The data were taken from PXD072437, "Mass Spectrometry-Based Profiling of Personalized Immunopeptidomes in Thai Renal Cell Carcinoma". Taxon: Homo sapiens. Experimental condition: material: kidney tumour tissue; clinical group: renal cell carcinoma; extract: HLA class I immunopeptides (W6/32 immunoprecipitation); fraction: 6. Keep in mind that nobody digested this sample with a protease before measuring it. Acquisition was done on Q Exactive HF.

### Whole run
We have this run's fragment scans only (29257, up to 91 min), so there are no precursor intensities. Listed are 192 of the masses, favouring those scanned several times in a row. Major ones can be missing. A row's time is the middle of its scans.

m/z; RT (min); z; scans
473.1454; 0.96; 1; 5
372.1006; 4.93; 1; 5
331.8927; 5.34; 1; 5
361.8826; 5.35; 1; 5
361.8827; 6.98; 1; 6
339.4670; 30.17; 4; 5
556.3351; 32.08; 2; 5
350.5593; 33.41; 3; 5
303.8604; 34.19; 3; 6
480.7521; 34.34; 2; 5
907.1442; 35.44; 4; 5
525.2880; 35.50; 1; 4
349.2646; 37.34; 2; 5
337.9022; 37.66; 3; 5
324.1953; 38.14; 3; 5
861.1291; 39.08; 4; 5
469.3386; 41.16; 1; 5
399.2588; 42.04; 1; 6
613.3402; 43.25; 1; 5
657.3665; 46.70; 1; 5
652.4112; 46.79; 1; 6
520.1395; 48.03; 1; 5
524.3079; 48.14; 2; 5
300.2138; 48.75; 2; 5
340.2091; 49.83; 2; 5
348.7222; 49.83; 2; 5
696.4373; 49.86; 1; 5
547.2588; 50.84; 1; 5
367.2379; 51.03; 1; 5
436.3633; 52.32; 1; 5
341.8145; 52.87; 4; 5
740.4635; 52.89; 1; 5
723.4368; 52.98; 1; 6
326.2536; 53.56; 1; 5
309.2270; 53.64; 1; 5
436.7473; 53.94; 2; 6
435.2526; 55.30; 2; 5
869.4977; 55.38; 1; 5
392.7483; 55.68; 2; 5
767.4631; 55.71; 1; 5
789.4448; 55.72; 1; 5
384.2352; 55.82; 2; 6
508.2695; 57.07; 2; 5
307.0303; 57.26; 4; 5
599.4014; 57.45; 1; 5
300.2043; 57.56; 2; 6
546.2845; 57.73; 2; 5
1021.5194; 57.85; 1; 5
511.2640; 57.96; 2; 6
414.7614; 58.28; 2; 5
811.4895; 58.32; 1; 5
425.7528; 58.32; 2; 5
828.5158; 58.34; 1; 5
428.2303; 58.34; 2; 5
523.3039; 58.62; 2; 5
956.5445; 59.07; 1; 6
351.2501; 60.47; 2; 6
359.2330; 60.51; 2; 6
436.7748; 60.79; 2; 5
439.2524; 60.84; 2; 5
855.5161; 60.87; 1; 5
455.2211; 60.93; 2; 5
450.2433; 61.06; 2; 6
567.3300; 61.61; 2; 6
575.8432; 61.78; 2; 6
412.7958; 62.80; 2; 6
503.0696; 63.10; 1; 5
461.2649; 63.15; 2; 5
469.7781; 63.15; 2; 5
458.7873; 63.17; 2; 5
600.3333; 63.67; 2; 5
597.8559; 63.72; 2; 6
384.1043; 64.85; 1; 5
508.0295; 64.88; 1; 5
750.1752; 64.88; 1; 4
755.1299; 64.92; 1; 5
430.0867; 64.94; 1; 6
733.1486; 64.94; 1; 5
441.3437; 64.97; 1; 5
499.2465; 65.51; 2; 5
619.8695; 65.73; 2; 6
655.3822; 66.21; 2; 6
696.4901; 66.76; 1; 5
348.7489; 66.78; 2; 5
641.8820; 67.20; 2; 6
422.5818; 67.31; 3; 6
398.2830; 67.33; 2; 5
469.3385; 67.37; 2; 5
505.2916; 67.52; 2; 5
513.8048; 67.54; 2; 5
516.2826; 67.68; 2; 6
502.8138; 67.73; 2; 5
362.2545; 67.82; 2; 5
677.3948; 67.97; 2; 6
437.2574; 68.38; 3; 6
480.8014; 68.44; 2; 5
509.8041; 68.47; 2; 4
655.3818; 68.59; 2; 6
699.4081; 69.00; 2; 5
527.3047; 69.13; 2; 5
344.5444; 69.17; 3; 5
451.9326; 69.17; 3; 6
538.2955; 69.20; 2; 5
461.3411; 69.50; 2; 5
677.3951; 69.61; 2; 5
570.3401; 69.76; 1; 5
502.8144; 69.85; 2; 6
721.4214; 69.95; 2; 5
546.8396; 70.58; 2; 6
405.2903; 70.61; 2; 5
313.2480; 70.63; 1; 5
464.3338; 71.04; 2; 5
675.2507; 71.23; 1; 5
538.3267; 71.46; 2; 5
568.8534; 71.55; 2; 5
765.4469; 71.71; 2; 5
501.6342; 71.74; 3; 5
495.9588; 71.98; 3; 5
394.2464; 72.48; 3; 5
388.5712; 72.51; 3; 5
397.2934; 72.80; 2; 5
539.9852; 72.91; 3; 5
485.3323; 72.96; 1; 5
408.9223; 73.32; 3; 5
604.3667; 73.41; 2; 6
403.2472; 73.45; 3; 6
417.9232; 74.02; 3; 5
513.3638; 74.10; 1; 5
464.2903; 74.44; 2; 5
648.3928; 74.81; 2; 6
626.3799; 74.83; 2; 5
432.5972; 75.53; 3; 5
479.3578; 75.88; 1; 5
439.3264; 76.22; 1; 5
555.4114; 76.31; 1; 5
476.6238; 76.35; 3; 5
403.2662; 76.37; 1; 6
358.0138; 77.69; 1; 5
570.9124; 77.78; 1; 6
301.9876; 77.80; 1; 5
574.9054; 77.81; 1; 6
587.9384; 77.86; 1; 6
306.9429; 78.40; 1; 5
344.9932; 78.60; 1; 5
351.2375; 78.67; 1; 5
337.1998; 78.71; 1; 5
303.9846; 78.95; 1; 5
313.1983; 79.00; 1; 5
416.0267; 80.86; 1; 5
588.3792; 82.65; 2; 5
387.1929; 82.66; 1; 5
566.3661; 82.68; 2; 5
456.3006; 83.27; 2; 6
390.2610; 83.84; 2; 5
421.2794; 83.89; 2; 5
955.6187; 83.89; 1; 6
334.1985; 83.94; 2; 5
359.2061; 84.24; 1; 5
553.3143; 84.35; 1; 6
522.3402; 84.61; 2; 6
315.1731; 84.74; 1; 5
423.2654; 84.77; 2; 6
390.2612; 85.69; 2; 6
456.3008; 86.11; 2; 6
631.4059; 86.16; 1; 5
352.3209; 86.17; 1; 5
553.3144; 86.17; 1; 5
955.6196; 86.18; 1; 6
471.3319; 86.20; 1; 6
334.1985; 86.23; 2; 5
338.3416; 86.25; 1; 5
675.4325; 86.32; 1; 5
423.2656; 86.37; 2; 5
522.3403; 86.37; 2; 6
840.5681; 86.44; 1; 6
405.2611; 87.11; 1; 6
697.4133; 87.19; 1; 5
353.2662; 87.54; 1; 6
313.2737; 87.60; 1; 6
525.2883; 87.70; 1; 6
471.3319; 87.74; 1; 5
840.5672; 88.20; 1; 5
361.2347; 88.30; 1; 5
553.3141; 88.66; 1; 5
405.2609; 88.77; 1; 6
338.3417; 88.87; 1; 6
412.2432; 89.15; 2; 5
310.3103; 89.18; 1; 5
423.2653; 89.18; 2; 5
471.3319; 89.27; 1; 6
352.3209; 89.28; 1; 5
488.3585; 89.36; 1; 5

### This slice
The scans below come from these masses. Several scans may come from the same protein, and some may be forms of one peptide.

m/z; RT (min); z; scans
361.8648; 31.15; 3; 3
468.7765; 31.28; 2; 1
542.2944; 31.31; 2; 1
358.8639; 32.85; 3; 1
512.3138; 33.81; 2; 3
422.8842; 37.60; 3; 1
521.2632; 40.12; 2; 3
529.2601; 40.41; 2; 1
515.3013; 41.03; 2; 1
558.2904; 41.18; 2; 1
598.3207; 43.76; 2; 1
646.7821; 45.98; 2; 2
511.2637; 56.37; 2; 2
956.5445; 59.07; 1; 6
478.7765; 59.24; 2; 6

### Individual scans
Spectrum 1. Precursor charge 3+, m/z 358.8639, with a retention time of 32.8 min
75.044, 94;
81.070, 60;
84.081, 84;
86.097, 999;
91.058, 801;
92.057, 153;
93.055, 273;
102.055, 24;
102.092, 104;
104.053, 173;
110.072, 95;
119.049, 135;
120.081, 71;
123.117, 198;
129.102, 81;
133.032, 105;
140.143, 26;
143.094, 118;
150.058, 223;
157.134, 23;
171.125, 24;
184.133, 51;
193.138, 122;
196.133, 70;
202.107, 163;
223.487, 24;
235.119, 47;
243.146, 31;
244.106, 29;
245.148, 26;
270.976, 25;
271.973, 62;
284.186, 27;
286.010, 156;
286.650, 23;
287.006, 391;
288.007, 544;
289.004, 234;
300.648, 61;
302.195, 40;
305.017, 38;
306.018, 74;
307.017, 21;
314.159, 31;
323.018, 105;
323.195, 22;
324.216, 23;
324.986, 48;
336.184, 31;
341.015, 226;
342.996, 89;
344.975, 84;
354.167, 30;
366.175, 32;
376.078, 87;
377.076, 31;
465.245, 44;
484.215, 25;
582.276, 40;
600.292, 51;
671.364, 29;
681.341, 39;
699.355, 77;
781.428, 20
ID: HPHDLVILM (very high, 99%)
Fragment annotation:
ion	m/z
imm L/I	86.097
imm M	104.053
imm H	110.072
y1+	150.058
b2+	235.119
b4++	244.106
b5++	300.648
b3-H2O+	354.167
internal-HDL	366.175
internal-HDLV	465.245
b5-H2O+	582.276
b5+	600.292
a6+	671.364
b6-H2O+	681.341
b6+	699.355

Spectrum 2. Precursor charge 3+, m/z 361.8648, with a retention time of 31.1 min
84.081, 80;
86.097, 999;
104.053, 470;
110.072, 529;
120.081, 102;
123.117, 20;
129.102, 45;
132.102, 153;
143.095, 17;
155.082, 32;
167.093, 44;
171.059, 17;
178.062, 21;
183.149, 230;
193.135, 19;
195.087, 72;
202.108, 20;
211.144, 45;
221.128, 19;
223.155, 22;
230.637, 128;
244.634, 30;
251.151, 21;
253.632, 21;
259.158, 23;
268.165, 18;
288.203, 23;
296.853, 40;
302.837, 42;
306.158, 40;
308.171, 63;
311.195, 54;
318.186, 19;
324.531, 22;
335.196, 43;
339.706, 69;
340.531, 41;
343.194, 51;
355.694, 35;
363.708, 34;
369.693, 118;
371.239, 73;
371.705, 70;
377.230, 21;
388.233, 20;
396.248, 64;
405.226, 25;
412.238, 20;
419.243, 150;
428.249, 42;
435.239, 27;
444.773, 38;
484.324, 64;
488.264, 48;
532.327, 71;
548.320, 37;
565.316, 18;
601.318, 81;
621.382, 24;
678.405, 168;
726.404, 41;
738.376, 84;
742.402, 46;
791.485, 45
ID: MPLGHIM(ox)RL (moderate, 65%); else M(ox)PLGHIMRL (very low, 25%); else MPLGH(ox)IMRL (very low, 5%)
Fragment annotation (first sequence):
ion	m/z
imm L/I	86.097
imm M	104.053
imm H	110.072
y1+	132.102
internal-GH-CO	167.093
internal-PL-CO	183.149
internal-GH	195.087
internal-PL	211.144
internal-HI-CO	223.155
internal-HI	251.151
internal-PLG	268.165
y2+	288.203
internal-LGH	308.171
y5-CH4SO++	311.195
y8+++	318.186
y6-CH4SO++	339.706
prec-CH4SO+++	340.531
y5++	343.194
y3-CH4SO+	371.239
y6++	371.705
y7-CH4SO++	396.248
internal-PLGH	405.226
y7++	428.249
y3+	435.239
y4-CH4SO+	484.324
y4+	548.320
y5-CH4SO+	621.382
y6-CH4SO+	678.405
y6+	742.402
y7-CH4SO+	791.485

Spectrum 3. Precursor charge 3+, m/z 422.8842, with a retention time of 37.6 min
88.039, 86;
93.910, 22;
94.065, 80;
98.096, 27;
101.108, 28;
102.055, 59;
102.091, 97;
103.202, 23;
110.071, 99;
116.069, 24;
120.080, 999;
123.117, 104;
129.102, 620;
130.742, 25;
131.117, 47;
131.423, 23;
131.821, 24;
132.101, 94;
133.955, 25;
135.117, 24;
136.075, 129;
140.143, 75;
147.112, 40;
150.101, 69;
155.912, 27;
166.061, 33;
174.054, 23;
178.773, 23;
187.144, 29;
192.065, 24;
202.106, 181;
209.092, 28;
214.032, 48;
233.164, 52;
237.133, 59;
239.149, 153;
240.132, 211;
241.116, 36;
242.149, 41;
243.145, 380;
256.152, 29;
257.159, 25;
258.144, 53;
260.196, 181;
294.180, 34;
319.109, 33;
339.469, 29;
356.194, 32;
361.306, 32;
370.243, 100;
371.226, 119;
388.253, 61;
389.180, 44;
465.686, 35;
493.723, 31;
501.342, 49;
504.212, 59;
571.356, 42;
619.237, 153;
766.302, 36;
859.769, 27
ID: KEMDDFLQKL (very high, 99%)
Fragment annotation:
ion	m/z
imm D	88.039
a1+	101.108
imm E	102.055
imm F	120.080
y1+	132.101
b2-H2O+	240.132
b2-NH3+	241.116
b2+	258.144
y2+	260.196
y3-H2O+	370.243
y3-NH3+	371.226
y3+	388.253
b3+	389.180
y4+	501.342
b4+	504.212
b5+	619.237
b6+	766.302

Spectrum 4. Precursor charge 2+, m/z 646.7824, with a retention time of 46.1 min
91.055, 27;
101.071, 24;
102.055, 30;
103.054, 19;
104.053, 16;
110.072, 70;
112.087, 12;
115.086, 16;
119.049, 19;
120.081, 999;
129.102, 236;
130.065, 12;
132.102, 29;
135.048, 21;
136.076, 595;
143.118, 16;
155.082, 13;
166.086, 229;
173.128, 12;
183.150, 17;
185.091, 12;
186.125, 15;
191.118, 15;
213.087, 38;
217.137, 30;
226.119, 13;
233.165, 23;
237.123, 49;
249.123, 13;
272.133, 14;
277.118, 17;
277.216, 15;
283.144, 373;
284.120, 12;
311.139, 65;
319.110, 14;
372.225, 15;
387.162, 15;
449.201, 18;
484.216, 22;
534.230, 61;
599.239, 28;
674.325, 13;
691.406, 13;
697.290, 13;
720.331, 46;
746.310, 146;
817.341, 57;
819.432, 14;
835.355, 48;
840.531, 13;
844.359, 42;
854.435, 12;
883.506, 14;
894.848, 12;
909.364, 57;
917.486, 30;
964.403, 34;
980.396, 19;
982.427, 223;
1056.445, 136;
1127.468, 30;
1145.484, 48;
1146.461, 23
ID: FYFDRDPDAF (very high, 99%)
Fragment annotation:
ion	m/z
imm R-NH3	112.087
imm F	120.081
imm Y	136.076
y1+	166.086
internal-DP-CO	185.091
internal-DP	213.087
y2+	237.123
internal-DR	272.133
a2+	283.144
b2+	311.139
internal-DRD	387.162
y4+	449.201
internal-DRDP	484.216
internal-FDRD	534.230
y6+	720.331
y7-H2O+	817.341
y7+	835.355
b6+	844.359
y8-H2O+	964.403
y8+	982.427
b8+	1056.445
b9+	1127.468
y9+	1145.484

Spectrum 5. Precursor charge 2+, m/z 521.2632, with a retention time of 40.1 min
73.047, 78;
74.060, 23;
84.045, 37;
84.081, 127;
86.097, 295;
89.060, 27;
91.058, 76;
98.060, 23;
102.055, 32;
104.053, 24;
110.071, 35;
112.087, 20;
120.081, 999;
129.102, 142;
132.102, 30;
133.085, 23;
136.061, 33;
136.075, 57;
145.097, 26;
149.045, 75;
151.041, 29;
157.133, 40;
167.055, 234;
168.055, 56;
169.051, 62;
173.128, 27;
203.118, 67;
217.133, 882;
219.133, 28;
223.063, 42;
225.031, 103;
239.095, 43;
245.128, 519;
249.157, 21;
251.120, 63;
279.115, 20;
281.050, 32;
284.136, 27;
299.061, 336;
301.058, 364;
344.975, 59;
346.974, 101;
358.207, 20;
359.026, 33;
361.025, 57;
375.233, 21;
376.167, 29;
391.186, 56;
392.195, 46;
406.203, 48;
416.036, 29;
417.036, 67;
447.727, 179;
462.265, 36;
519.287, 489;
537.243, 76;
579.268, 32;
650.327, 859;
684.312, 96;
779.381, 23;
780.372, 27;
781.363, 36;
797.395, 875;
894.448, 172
ID: FPFMGSRSI (very high, 99%)
Fragment annotation:
ion	m/z
imm L/I	86.097
imm M	104.053
imm R-NH3	112.087
imm F	120.081
y1+	132.102
a2+	217.133
y2+	219.133
b2+	245.128
internal-FM-CO	251.120
internal-FM	279.115
y3-NH3+	358.207
y3+	375.233
internal-PFM	376.167
b3+	392.195
y8++	447.727
y4+	462.265
y5+	519.287
y6+	650.327
y7-H2O+	779.381
y7-NH3+	780.372
y7+	797.395
y8+	894.448

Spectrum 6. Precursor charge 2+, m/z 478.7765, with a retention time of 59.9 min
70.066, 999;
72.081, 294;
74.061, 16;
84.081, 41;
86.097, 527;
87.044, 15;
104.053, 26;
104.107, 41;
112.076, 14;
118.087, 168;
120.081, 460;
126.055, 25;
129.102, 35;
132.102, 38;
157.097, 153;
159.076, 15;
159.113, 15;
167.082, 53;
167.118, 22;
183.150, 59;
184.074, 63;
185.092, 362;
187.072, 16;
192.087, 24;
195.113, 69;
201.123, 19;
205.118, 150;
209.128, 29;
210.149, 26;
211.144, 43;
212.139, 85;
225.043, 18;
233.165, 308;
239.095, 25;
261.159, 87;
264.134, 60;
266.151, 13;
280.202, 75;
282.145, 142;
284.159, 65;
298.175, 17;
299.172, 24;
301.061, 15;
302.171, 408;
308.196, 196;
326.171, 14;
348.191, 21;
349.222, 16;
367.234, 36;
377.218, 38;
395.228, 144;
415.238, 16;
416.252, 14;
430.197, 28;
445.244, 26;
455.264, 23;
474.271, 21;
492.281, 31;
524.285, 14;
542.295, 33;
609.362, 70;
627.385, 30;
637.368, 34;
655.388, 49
ID: FLSPPLPSV (very high, 99%)
Fragment annotation:
ion	m/z
imm P	70.066
imm V	72.081
imm L/I	86.097
y1+	118.087
imm F	120.081
internal-SP-CO	157.097
internal-SP-H2O	167.082
internal-PP-CO	167.118
internal-PL-CO	183.150
internal-SP	185.092
internal-PP	195.113
internal-LS	201.123
y2+	205.118
internal-PL	211.144
a2+	233.165
b2+	261.159
internal-SPP-H2O	264.134
internal-SPP	282.145
y3-H2O+	284.159
internal-LSP	298.175
y3+	302.171
internal-PPL	308.196
b3+	348.191
internal-LSPP	395.228
b4+	445.244
internal-PPLPS	492.281
b5-H2O+	524.285
b5+	542.295
y6+	609.362
b6-H2O+	637.368

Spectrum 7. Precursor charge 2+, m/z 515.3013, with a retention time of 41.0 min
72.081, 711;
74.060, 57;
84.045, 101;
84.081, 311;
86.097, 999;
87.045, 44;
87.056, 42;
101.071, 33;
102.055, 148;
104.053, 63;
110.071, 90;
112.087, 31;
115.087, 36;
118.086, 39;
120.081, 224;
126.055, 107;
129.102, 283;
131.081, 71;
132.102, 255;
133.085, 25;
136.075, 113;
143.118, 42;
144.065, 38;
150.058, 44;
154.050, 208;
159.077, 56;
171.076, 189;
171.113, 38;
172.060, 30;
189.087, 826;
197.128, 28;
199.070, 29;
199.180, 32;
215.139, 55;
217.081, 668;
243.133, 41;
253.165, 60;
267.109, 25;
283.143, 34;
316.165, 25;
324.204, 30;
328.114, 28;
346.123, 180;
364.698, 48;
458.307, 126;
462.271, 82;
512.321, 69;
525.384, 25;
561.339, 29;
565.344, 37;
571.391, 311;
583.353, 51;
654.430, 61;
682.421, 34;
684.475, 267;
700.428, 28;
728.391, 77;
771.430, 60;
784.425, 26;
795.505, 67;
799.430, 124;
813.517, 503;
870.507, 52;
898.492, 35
ID: SEEILRAVL (high, 95%)
Fragment annotation:
ion	m/z
imm V	72.081
imm E-H2O	84.045
imm L/I	86.097
imm E	102.055
imm R-NH3	112.087
y1+	132.102
internal-AV-CO	143.118
internal-AV	171.113
a2+	189.087
b2-H2O+	199.070
internal-EI-CO	215.139
b2+	217.081
internal-EI	243.133
b3-H2O+	328.114
b3+	346.123
b6++	364.698
y4+	458.307
internal-EILR	512.321
y5+	571.391
y6+	684.475
b6+	728.391
a7+	771.430
y7-H2O+	795.505
b7+	799.430
y7+	813.517
a8+	870.507
b8+	898.492

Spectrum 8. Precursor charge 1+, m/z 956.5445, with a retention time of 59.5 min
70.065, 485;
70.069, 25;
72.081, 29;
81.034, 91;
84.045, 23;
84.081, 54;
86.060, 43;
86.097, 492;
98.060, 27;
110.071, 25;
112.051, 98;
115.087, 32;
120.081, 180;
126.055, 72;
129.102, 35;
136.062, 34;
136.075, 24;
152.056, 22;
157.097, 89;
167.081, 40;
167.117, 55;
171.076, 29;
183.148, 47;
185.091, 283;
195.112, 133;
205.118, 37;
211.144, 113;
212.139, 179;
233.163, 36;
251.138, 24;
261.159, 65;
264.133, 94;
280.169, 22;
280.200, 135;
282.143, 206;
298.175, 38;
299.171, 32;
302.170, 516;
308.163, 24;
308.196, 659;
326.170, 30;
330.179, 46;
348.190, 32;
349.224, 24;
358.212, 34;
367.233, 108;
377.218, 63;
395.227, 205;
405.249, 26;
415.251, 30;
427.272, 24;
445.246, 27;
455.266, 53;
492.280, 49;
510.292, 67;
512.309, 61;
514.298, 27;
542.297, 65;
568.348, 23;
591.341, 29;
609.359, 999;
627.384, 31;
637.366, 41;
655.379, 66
Same neutral mass as scan 6, at another charge and at about the same time. The peaks in common include scan 6's b2+, b3+, b4+, b5+, y2+, y3+ and y6+.
ID: FLSPPLPSV (very high, 99%)
Fragment annotation:
ion	m/z
imm P	70.065
imm V	72.081
imm L/I	86.097
imm F	120.081
internal-SP-CO	157.097
internal-SP-H2O	167.081
internal-PP-CO	167.117
internal-PL-CO	183.148
internal-SP	185.091
internal-PP	195.112
y2+	205.118
internal-PL	211.144
a2+	233.163
b2+	261.159
internal-SPP-H2O	264.133
internal-SPP	282.143
internal-LSP	298.175
y3+	302.170
internal-PPL	308.196
b3+	348.190
internal-LSPP	395.227
internal-PPLP	405.249
y4+	415.251
b4+	445.246
internal-PPLPS	492.280
y5+	512.309
a5+	514.298
b5+	542.297
y6-H2O+	591.341
y6+	609.359
a6+	627.384
b6-H2O+	637.366
b6+	655.379

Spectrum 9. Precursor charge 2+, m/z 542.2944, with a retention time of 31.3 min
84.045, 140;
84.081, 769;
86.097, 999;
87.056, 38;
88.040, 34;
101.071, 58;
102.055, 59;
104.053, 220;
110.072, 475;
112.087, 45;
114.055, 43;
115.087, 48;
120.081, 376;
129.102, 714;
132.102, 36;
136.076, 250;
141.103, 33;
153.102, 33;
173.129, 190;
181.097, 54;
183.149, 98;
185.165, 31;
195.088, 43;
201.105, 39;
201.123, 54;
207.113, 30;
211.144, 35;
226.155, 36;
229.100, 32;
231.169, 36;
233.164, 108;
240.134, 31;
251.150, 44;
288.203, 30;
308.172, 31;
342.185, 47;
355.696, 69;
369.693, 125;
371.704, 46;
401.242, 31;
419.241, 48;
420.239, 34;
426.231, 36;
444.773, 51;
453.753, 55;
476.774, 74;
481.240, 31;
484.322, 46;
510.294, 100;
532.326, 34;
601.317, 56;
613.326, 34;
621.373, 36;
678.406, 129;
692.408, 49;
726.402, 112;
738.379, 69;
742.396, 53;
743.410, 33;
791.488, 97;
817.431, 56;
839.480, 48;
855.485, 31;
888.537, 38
ID: MPLGH(ox)IMRL (low, 50%); else MPLGHIM(ox)RL (low, 45%); else M(ox)PLGHIMRL (very low, 5%)
Fragment annotation (first sequence):
ion	m/z
imm L/I	86.097
imm M	104.053
imm H	110.072
imm R-NH3	112.087
y1+	132.102
a2+	201.105
b2+	229.100
y2+	288.203
b3+	342.185
y6++	371.704
y3+	419.241
y8++	476.774
y4+	532.326
y6+	742.396
y7+	855.485

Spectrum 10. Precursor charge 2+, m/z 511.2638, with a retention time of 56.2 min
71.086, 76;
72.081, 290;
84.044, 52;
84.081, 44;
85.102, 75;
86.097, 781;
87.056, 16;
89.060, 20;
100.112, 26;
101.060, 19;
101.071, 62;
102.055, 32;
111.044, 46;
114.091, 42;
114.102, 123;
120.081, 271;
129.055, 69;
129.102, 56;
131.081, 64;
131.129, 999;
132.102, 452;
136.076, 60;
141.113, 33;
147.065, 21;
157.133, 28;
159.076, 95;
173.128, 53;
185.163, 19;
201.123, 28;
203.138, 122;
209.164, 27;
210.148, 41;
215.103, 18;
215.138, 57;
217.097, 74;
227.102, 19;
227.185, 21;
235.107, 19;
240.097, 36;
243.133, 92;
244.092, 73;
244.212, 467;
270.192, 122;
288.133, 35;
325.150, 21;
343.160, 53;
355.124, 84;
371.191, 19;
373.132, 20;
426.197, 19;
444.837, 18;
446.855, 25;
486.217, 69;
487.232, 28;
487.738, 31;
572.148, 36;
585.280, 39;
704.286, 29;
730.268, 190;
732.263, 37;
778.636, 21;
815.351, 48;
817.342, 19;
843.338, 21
ID: LEQDVFSAL (very high, 99%)
Fragment annotation:
ion	m/z
imm V	72.081
imm E-H2O	84.044
imm L/I	86.097
imm Q	101.071
imm E	102.055
y1-H2O+	114.091
imm F	120.081
y1+	132.102
y2+	203.138
a2+	215.138
b2+	243.133
internal-QDV	343.160
internal-EQD-H2O	355.124
b3+	371.191
internal-EQD	373.132
b4+	486.217
b5+	585.280

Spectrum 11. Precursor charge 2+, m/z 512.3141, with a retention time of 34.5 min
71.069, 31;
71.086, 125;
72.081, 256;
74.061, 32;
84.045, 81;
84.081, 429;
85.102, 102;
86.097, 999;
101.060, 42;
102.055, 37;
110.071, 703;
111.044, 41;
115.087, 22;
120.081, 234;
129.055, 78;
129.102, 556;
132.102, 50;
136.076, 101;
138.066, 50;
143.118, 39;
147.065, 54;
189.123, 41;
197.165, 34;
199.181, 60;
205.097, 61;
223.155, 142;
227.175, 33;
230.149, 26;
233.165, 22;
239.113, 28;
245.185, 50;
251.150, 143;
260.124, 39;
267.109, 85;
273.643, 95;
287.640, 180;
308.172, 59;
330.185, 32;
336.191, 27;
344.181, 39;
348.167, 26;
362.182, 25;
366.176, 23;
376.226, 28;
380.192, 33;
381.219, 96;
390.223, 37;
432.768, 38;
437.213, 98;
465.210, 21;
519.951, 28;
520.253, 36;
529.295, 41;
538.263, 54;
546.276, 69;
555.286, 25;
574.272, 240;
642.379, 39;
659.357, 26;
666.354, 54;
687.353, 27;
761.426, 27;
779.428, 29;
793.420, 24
ID: HLDATKLLL (very high, 99%)
Fragment annotation:
ion	m/z
imm T	74.061
imm K-NH3	84.081
imm L/I	86.097
imm H	110.071
y1+	132.102
a2+	223.155
y2-H2O+	227.175
internal-TK	230.149
y2+	245.185
b2+	251.150
b3-H2O+	348.167
b3+	366.176
b7-H2O++	381.219
b7++	390.223
b4+	437.213
b5-H2O+	520.253
b5+	538.263
b6+	666.354
b7-H2O+	761.426

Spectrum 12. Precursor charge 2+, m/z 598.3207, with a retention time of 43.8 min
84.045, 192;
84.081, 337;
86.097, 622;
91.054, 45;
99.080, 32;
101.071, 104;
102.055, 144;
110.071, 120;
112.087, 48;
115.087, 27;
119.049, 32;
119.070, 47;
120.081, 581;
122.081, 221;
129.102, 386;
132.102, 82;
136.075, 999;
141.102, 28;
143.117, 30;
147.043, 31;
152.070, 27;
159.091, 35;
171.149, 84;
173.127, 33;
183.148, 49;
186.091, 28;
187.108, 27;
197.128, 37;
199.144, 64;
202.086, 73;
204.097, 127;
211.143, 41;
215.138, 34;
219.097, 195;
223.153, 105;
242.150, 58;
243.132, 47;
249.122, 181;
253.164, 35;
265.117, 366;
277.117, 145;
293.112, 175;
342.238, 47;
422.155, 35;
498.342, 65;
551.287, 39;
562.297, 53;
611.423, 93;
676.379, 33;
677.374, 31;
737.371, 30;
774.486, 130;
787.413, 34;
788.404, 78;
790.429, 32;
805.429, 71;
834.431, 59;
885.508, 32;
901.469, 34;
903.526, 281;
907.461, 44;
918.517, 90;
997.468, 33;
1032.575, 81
ID: YEEYIRPLL (very high, 99%)
Fragment annotation:
ion	m/z
imm E-H2O	84.045
imm L/I	86.097
imm E	102.055
imm R-NH3	112.087
y1+	132.102
imm Y	136.075
internal-PL-CO	183.148
internal-PL	211.143
a2+	265.117
b2+	293.112
y3+	342.238
b3+	422.155
y4+	498.342
internal-EYIR	562.297
y5+	611.423
y6+	774.486
y7+	903.526
y8+	1032.575

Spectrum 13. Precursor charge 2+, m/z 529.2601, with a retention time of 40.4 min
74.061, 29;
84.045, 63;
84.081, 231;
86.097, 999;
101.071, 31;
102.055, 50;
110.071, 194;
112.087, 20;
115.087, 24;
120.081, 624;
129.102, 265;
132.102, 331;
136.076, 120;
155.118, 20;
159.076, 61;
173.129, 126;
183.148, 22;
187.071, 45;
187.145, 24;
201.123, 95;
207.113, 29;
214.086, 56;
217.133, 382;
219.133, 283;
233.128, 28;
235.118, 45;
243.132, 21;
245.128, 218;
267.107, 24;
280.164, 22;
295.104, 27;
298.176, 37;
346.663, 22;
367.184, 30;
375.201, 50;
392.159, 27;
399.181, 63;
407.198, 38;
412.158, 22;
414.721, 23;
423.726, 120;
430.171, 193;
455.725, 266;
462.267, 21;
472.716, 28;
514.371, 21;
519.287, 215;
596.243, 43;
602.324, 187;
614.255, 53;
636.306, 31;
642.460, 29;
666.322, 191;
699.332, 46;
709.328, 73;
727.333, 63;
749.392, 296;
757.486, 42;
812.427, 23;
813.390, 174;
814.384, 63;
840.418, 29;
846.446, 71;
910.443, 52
Compared with scan 5, the neutral mass is about 15.99 Da heavier. The peaks in common include that scan's b2+, y1+, y2+, y4+ and y5+. Shifted by that mass, divided by the ion's charge: scan 5's y6+ to 666.322, y7+ to 813.390, y8+ to 910.443, y8++ to 455.725.
ID: FPFM(ox)GSRSI (very high, 99%)
Fragment annotation:
ion	m/z
imm L/I	86.097
imm R-NH3	112.087
imm F	120.081
y1+	132.102
y2-H2O+	201.123
a2+	217.133
y2+	219.133
b2+	245.128
y7-CH4SO++	375.201
y7++	407.198
y8-CH4SO++	423.726
y8++	455.725
y4+	462.267
y5+	519.287
y6-CH4SO+	602.324
y6+	666.322
y7-CH4SO+	749.392
y7+	813.390
y8-CH4SO+	846.446
y8+	910.443

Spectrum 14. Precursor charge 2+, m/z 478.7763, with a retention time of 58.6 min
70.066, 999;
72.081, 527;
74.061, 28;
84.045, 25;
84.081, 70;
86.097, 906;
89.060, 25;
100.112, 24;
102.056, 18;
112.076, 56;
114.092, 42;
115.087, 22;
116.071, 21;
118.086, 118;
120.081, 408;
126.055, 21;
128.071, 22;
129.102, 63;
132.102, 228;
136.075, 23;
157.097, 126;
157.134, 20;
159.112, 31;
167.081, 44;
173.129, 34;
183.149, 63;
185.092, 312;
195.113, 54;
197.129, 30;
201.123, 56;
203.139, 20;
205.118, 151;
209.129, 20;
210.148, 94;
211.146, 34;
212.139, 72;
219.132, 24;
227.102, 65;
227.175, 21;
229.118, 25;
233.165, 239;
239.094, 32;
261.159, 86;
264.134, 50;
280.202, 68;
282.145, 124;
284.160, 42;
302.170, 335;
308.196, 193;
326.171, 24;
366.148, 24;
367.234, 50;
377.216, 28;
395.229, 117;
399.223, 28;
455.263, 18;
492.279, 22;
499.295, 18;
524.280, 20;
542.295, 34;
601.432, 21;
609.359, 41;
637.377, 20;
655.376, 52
The same precursor as scan 6. Shared peaks include scan 6's b2+, b5+, y1+, y2+, y3+ and y6+.
ID: FLSPPLPSV (very high, 99%)
Fragment annotation:
ion	m/z
imm P	70.066
imm V	72.081
imm L/I	86.097
y1+	118.086
imm F	120.081
internal-SP-CO	157.097
internal-SP-H2O	167.081
internal-LS-CO	173.129
internal-SP	185.092
internal-PP	195.113
internal-LS	201.123
y2+	205.118
a2+	233.165
b2+	261.159
internal-SPP-H2O	264.134
internal-SPP	282.145
y3-H2O+	284.160
y3+	302.170
internal-PPL	308.196
internal-LSPP	395.229
internal-PPLPS	492.279
b5-H2O+	524.280
b5+	542.295
y6+	609.359
b6+	655.376

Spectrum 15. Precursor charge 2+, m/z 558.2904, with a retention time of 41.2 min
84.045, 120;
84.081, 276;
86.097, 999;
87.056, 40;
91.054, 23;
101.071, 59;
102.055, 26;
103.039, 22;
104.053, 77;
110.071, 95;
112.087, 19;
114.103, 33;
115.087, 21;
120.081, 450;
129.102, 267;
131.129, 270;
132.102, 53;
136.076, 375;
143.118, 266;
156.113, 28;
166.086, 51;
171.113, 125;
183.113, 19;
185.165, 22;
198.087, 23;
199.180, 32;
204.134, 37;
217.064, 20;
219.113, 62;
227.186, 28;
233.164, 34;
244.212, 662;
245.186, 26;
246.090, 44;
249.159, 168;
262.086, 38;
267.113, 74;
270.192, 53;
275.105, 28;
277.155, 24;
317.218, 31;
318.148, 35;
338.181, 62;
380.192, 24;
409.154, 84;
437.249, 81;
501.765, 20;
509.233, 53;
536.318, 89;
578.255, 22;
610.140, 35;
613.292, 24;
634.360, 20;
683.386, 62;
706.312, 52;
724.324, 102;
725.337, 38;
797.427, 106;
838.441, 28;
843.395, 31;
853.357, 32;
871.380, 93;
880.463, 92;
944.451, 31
ID: HELESQFIL (very high, 99%)
Fragment annotation:
ion	m/z
imm E-H2O	84.045
imm L/I	86.097
imm Q	101.071
imm E	102.055
imm H	110.071
imm F	120.081
y1+	132.102
y2+	245.186
b2+	267.113
b3+	380.192
b4+	509.233
b5-H2O+	578.255
b6-H2O+	706.312
b6+	724.324
a7+	843.395
b7+	871.380

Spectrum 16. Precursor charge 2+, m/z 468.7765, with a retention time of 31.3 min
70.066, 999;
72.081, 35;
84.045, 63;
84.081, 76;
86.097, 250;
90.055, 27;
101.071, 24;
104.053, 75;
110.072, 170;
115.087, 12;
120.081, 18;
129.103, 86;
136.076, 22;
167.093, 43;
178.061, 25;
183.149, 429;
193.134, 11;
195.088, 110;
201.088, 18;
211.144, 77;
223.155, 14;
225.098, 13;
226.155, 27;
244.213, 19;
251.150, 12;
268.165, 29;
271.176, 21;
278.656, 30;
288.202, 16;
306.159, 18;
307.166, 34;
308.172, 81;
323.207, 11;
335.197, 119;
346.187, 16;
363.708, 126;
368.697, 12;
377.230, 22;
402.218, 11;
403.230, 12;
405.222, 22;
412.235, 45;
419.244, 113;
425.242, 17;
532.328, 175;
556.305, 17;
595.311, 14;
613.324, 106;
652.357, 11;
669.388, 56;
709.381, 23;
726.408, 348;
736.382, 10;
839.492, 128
ID: PLGHIMRL (very high, 99%)
Fragment annotation:
ion	m/z
imm P	70.066
imm L/I	86.097
imm M	104.053
imm H	110.072
internal-GH-CO	167.093
a2+	183.149
b2-H2O+	193.134
internal-GH	195.088
b2+	211.144
internal-HI-CO	223.155
internal-HI	251.150
b3+	268.165
y2-NH3+	271.176
y2+	288.202
internal-LGH	308.172
y5++	335.197
y6++	363.708
a4+	377.230
y3-NH3+	402.218
b7++	403.230
b4+	405.222
y3+	419.244
y4+	532.328
y5-NH3+	652.357
y5+	669.388
y6-NH3+	709.381
y6+	726.408
y7+	839.492

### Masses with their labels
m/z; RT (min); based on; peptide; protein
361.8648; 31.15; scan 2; MPLGHIM(ox)RL (site uncertain); EGLN3
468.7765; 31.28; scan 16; PLGHIMRL; EGLN3
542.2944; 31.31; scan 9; MPLGH(ox)IMRL (site uncertain); EGLN3
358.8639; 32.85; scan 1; HPHDLVILM; TTC17
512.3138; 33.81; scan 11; HLDATKLLL; TTC17
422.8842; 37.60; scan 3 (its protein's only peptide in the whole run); KEMDDFLQKL; PMM2 (rests on one peptide)
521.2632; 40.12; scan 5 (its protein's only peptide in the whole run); FPFMGSRSI; DPYS (rests on one peptide)
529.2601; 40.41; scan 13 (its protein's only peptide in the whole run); FPFM(ox)GSRSI; DPYS (rests on one peptide)
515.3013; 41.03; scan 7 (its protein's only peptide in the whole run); SEEILRAVL; TRMT5 (rests on one peptide)
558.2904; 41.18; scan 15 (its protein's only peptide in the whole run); HELESQFIL; TAF7 (rests on one peptide)
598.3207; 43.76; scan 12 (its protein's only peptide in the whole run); YEEYIRPLL; ACOX2 (rests on one peptide)
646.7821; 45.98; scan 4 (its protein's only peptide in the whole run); FYFDRDPDAF; KCNF1 (rests on one peptide)
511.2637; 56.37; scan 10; LEQDVFSAL; GMPPA
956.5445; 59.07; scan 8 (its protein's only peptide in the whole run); FLSPPLPSV; TMEM91 (rests on one peptide)
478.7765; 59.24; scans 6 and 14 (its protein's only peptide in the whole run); FLSPPLPSV; TMEM91 (rests on one peptide)

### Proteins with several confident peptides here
- Scans 1 and 11: 2 peptides of Tetratricopeptide repeat protein 17 (TTC17, Q96AE7). These scans cover residues 62-70 and 671-679 of its 1141 residues.
- Scans 2, 9 and 16: 2 peptides of Prolyl hydroxylase EGLN3 (EGLN3, Q9H6Z9). These scans cover residues 1-9 of its 239 residues.